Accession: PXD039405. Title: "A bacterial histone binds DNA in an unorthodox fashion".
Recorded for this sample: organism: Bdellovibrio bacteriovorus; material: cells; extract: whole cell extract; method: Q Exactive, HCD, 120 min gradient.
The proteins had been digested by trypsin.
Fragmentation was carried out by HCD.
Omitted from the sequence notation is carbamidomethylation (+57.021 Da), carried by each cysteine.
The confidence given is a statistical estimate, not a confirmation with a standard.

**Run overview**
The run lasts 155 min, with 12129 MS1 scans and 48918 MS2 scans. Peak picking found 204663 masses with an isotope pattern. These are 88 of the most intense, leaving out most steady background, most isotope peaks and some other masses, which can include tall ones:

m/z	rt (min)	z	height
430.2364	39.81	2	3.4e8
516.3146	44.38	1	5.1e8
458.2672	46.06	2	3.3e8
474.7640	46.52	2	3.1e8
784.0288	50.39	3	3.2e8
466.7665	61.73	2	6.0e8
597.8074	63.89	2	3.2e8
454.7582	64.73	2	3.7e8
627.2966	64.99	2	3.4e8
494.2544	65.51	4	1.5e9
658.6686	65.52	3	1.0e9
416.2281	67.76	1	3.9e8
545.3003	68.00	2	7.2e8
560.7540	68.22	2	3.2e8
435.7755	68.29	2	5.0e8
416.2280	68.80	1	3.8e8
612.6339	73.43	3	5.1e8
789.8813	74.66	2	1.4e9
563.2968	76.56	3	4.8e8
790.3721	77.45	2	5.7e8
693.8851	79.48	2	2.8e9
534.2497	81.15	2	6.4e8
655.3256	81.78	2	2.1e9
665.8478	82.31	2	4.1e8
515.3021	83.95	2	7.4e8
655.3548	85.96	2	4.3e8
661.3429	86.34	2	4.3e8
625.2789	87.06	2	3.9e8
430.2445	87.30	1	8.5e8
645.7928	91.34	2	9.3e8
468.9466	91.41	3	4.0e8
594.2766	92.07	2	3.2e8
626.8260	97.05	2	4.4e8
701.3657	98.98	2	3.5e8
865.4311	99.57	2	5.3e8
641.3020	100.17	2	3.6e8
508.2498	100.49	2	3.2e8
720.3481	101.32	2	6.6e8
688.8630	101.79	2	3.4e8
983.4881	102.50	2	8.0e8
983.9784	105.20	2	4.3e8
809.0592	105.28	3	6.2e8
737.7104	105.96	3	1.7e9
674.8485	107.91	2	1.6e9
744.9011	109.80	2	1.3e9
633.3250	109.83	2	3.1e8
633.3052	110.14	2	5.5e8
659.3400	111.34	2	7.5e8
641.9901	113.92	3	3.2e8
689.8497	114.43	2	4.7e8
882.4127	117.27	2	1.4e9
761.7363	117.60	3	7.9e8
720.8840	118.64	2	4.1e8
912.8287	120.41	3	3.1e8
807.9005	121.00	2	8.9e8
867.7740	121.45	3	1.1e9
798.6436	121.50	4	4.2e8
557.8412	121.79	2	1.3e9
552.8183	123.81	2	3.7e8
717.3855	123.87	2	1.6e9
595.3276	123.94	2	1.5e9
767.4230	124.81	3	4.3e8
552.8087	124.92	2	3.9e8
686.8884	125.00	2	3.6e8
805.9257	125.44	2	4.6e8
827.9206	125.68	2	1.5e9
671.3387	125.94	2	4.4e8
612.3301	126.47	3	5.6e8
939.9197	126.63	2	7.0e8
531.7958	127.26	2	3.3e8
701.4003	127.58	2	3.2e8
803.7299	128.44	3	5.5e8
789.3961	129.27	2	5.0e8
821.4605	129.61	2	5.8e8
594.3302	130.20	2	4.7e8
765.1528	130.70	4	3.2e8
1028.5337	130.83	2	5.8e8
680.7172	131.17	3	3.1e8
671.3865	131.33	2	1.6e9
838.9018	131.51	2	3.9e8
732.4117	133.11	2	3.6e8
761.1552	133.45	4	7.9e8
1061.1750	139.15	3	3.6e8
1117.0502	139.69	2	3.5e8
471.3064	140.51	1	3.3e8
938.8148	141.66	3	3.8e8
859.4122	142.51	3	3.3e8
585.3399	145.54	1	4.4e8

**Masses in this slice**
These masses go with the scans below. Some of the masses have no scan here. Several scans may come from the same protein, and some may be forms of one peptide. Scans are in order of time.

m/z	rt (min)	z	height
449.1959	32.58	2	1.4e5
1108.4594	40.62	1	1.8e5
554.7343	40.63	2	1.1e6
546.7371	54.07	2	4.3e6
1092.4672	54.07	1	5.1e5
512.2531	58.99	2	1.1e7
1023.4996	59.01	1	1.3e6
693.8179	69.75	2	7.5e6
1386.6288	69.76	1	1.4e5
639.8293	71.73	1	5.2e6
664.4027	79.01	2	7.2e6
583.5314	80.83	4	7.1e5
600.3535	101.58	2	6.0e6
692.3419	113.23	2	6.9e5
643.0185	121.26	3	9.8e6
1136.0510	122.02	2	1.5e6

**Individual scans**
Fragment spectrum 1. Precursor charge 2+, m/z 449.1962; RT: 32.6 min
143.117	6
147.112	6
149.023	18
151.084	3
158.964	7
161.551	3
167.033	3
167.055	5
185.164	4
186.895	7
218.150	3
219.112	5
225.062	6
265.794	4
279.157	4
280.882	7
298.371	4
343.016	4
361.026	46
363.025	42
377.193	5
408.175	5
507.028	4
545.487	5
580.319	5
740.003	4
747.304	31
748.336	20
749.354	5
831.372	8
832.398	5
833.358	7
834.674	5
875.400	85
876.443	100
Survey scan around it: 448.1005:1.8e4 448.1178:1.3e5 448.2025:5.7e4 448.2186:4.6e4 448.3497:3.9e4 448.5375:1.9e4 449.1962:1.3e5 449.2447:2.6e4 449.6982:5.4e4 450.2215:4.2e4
Hits: not identified

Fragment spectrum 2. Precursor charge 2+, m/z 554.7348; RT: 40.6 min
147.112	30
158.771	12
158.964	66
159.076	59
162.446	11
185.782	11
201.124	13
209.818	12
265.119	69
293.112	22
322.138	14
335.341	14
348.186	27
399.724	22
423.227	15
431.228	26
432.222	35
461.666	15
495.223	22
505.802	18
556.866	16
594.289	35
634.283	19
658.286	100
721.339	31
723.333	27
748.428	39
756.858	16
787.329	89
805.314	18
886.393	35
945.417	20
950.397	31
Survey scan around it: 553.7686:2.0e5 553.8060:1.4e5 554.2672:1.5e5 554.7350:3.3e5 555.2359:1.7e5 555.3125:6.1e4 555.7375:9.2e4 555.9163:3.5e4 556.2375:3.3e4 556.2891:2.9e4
Hits: {"SAYEYM[+15.9949]NSK": "99%"}
Source protein: Adventurous gliding motility protein U (agmU, Q6MPL7)
Fragment annotation:
147.112 → y1
159.076 → b2
322.138 → b3
348.186 → y3
431.228 → y4-CH4SO
495.223 → y4
594.289 → y5-CH4SO
658.286 → y5
723.333 → y6-CH4SO
787.329 → y6
886.393 → y7-CH4SO
950.397 → y7

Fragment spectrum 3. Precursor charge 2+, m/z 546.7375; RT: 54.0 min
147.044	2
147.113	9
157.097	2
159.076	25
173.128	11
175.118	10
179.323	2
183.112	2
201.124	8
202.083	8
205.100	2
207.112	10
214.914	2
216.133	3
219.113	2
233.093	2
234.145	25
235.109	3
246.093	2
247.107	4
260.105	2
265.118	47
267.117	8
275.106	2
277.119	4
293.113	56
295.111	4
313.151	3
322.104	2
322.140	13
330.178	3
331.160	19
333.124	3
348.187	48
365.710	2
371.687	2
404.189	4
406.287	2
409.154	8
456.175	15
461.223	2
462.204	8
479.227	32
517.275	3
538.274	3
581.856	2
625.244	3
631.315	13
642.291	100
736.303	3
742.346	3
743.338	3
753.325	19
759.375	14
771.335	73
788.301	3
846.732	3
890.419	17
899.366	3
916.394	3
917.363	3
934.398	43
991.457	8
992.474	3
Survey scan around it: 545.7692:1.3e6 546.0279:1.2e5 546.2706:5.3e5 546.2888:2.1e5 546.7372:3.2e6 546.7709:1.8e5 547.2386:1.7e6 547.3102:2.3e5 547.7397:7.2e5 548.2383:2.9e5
Compared with scan 2, the neutral mass is about 15.99 Da lighter. Shared peaks include that scan's b2, b3, y1 and y3. Moved by the same mass: that scan's y4 to 479.227, y5 to 642.291, y6 to 771.335, y7 to 934.398.
Hits: {"SAYEYMNSK": "99%"}
Source protein: Adventurous gliding motility protein U (agmU, Q6MPL7)
Fragment annotation:
147.113 → y1
159.076 → b2
202.083 → int NS
207.112 → int AY-CO
216.133 → y2-H2O
234.145 → y2
235.109 → int AY
265.118 → int YE-CO
267.117 → int YM-CO
293.113 → int YE
295.111 → int YM
322.140 → b3
330.178 → y3-H2O
331.160 → y3-NH3
333.124 → int MNS
348.187 → y3
409.154 → int YMN
456.175 → int YEY
462.204 → y4-NH3
479.227 → y4
642.291 → y5
753.325 → y6-H2O
771.335 → y6
916.394 → y7-H2O
917.363 → y7-NH3
934.398 → y7

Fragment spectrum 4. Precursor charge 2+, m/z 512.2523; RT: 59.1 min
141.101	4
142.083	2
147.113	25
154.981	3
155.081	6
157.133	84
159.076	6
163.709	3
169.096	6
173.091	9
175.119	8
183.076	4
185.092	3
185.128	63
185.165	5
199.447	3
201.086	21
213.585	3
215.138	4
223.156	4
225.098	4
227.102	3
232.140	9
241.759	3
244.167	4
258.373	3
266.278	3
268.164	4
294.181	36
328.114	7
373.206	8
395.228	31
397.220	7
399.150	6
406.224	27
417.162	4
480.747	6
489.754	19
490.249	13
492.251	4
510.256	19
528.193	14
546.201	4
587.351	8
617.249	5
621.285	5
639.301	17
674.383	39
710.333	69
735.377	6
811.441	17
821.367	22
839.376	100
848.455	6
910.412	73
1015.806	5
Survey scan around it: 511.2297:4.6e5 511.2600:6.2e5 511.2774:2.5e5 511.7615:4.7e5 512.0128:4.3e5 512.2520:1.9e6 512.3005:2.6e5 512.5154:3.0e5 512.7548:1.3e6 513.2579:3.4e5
Hits: {"LAEAEDTFK": "99%"}
Source protein: Adventurous gliding motility protein U (agmU, Q6MPL7)
Fragment annotation:
147.113 → y1
157.133 → a2
173.091 → int AE-CO
183.076 → int AE-H2O
185.128 → b2
201.086 → int AE
294.181 → y2
395.228 → y3
417.162 → int AEDT
510.256 → y4
621.285 → y5-H2O
639.301 → y5
710.333 → y6
821.367 → y7-H2O
839.376 → y7
910.412 → y8

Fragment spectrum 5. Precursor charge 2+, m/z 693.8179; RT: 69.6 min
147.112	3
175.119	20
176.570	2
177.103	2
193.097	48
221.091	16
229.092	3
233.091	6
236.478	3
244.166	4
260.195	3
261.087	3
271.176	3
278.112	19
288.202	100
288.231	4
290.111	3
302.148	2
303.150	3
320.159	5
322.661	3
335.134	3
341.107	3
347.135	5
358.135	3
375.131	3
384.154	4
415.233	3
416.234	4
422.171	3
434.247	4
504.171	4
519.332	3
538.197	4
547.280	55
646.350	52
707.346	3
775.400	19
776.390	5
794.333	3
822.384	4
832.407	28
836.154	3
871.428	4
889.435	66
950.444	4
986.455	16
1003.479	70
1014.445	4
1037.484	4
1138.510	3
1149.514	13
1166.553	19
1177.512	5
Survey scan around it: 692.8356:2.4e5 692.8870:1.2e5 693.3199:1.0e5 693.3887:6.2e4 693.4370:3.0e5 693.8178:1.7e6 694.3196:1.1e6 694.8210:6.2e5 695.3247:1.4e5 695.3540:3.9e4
Hits: {"GYYNGGEVGSDIR": "99%"}
Source protein: Adventurous gliding motility protein U (agmU, Q6MPL7)
Fragment annotation:
175.119 → y1
193.097 → a2
221.091 → b2
229.092 → int NGG
271.176 → y2-NH3
278.112 → int YN
288.202 → y2
335.134 → int YNG
358.135 → int NGGE
384.154 → b3
538.197 → b5-NH3
547.280 → y5
646.350 → y6
775.400 → y7
832.407 → y8
871.428 → y9-H2O
889.435 → y9
986.455 → y10-NH3
1003.479 → y10
1149.514 → y11-NH3
1166.553 → y11

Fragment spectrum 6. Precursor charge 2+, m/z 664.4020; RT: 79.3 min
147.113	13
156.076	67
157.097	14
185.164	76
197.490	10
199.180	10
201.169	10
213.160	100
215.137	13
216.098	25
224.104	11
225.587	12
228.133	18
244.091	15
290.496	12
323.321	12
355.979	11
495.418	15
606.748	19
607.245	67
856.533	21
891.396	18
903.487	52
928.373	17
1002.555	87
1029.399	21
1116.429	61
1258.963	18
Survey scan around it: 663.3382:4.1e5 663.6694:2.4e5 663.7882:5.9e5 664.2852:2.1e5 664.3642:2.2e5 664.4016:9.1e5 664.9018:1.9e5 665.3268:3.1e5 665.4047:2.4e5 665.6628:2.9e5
Hits: {"VLIVDDSAVIRK": "90%"}
Source protein: Protein-glutamate methylesterase/protein-glutamine glutaminase (cheB, P62635)
Fragment annotation:
147.113 → y1
185.164 → a2
213.160 → b2
903.487 → y8
1002.555 → y9

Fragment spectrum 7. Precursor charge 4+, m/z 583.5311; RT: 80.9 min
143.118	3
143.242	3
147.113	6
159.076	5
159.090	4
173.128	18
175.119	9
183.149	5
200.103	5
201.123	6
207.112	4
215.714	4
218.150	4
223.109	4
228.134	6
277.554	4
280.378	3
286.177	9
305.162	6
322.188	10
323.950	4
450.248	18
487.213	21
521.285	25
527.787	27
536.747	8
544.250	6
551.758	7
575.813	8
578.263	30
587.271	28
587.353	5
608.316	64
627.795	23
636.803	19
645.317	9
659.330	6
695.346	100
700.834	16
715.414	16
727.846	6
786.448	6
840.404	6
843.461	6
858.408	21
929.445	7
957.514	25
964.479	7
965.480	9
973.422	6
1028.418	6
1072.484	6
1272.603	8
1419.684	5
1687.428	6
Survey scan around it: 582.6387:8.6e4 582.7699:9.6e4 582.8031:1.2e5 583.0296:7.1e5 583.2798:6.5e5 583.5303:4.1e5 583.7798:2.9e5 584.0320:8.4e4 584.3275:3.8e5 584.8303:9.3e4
Hits: no confident match

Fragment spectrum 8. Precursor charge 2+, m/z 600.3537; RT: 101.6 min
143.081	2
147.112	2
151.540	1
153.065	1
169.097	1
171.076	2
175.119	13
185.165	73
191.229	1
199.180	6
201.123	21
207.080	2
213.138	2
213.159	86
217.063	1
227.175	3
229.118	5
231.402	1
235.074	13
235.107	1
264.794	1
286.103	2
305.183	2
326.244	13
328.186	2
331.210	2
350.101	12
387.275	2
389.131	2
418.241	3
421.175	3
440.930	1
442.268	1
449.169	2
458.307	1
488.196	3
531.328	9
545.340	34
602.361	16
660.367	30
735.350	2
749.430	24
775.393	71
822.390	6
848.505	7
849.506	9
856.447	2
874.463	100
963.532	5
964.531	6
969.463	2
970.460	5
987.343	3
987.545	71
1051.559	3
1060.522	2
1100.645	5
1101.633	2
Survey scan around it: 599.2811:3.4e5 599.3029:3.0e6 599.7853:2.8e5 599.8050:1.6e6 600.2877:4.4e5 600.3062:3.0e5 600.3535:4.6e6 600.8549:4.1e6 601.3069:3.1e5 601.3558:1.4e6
Against scan 6, the neutral mass is about 128.10 Da lighter. The peaks in common include scan 6's b2. Shifted by that mass: that scan's y8 to 775.393 (y7 here), y9 to 874.463 (y8 here).
Hits: {"VLIVDDSAVIR": "99%"}
Source protein: Protein-glutamate methylesterase/protein-glutamine glutaminase (cheB, P62635)
Fragment annotation:
175.119 → y1
185.165 → a2
199.180 → int LI-CO
213.159 → b2
227.175 → int LI
326.244 → b3
328.186 → int IVD
387.275 → y3
389.131 → int DDSA
458.307 → y4
545.340 → y5
660.367 → y6
775.393 → y7
856.447 → y8-H2O
874.463 → y8
987.545 → y9
Further peaks fit a co-eluting peptide: M[+15.9949]SDVFALSVGR (2+), giving b2 235.074, y3 331.210, b3 350.101, y4 418.241, b4 449.169, y5 531.328, y6 602.361, y7 749.430, y9 963.532

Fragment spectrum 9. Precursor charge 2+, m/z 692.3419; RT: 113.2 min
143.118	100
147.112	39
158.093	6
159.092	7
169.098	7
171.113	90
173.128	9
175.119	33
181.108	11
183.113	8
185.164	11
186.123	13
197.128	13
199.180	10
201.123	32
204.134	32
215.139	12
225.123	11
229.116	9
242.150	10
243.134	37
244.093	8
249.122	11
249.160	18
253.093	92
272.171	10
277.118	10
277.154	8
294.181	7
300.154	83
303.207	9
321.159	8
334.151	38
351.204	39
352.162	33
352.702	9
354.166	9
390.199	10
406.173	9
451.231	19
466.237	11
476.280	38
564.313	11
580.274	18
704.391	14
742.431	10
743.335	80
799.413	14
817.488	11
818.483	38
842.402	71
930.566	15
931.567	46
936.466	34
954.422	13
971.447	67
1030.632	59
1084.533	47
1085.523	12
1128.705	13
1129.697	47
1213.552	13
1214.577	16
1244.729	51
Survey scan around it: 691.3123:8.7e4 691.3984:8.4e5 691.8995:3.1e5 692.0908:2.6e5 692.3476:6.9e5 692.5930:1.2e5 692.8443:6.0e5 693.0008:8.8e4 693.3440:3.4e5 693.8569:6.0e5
Hits: {"GLELEVYNDGFK": "99%"}
Source protein: Adventurous gliding motility protein U (agmU, Q6MPL7)
Fragment annotation:
143.118 → a2
147.112 → y1
171.113 → b2
201.123 → int EV-CO
215.139 → int LE-CO
225.123 → int LE-H2O
229.116 → int EV
243.134 → int LE
277.154 → y2-NH3
294.181 → y2
300.154 → b3
351.204 → y3
466.237 → y4
580.274 → y5
743.335 → y6
842.402 → y7
954.422 → y8-NH3
971.447 → y8
1084.533 → y9
Further peaks fit a co-eluting peptide: HDVVILLDSITR (2+), giving y1 175.119, b2 253.093, b3 352.162, b4 451.231, y4 476.280, b5 564.313, y6 704.391, y8 930.566, y10 1128.705

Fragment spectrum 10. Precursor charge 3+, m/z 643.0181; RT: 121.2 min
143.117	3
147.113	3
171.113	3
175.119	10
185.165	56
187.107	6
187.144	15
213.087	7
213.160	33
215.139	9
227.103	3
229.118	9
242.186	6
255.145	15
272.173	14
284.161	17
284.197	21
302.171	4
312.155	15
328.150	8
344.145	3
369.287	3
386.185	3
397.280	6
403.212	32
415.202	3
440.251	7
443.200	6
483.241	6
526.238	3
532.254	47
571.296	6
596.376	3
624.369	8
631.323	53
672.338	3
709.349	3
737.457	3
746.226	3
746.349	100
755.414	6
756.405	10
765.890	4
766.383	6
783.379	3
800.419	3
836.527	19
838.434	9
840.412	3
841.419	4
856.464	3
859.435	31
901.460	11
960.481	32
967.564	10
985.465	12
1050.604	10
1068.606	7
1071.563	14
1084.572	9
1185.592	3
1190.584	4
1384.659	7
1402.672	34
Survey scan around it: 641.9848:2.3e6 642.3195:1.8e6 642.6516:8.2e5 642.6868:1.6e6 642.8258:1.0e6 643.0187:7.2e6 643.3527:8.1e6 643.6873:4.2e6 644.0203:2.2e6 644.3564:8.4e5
Hits: {"LVALKPDVMTLDVEMPR": "99%"}
Source protein: Protein-glutamate methylesterase/protein-glutamine glutaminase (cheB, P62635)
Fragment annotation:
143.117 → int VA-CO
171.113 → int VA
175.119 → y1
185.165 → a2
187.144 → int TL-CO
213.087 → int PD
213.160 → b2
215.139 → int TL
229.118 → int LD
242.186 → int LK
255.145 → y2-NH3
272.173 → y2
284.197 → b3
312.155 → int PDV
344.145 → int DVE
369.287 → a4
386.185 → y3-NH3
397.280 → b4
403.212 → y3
440.251 → int KPDV
532.254 → y4
631.323 → y5
737.457 → b7
746.349 → y6
765.890 → y13(2+)
836.527 → b8
841.419 → y7-H2O
859.435 → y7
960.481 → y8
967.564 → b9
1050.604 → b10-H2O
1068.606 → b10
1190.584 → y10
1384.659 → y12-H2O
1402.672 → y12

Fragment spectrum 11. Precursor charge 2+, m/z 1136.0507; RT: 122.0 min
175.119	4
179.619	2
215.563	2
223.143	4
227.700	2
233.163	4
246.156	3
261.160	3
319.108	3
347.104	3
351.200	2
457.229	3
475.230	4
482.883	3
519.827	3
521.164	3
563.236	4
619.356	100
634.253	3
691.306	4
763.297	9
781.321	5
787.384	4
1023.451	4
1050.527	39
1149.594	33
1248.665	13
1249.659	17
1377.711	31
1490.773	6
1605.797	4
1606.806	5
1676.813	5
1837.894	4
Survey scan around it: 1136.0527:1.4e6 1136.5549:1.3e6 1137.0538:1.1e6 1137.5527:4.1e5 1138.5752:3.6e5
Hits: {"IFSSCADIEVVGTASDPYIAR": "99%"}
Source protein: Protein-glutamate methylesterase/protein-glutamine glutaminase (cheB, P62635)
Fragment annotation:
175.119 → y1
233.163 → a2
246.156 → y2
261.160 → b2
319.108 → int SCA
347.104 → int CAD
457.229 → int DIEV
619.356 → y5
763.297 → b7-H2O
781.321 → b7
1023.451 → b9
1050.527 → y10
1149.594 → y11
1248.665 → y12
1249.659 → y12 isotope
1377.711 → y13
1490.773 → y14
1605.797 → y15
1606.806 → y15 isotope

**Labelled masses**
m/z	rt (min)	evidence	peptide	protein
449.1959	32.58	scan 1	not assigned	-
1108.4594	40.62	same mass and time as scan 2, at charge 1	SAYEYM[+15.9949]NSK	agmU
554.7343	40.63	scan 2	SAYEYM[+15.9949]NSK	agmU
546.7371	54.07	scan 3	SAYEYMNSK	agmU
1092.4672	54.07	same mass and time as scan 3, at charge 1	SAYEYMNSK	agmU
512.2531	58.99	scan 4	LAEAEDTFK	agmU
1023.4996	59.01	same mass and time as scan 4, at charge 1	LAEAEDTFK	agmU
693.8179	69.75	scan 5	GYYNGGEVGSDIR	agmU
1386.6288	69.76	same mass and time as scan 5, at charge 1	GYYNGGEVGSDIR	agmU
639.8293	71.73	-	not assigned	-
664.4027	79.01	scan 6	VLIVDDSAVIRK	cheB
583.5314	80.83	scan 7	not assigned	-
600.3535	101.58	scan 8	VLIVDDSAVIR	cheB
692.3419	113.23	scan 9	GLELEVYNDGFK	agmU
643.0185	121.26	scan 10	LVALKPDVMTLDVEMPR	cheB
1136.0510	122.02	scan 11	IFSSCADIEVVGTASDPYIAR	cheB

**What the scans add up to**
- Scans 2, 3, 4, 5 and 9: 4 peptides of Adventurous gliding motility protein U (agmU, Q6MPL7). These scans cover residues 910-918, 1023-1043 and 1047-1059 of its 1066 residues.
- Scans 6, 8, 10 and 11: 4 peptides of Protein-glutamate methylesterase/protein-glutamine glutaminase (cheB, P62635). These scans cover residues 7-18, 23-43 and 46-62 of its 354 residues.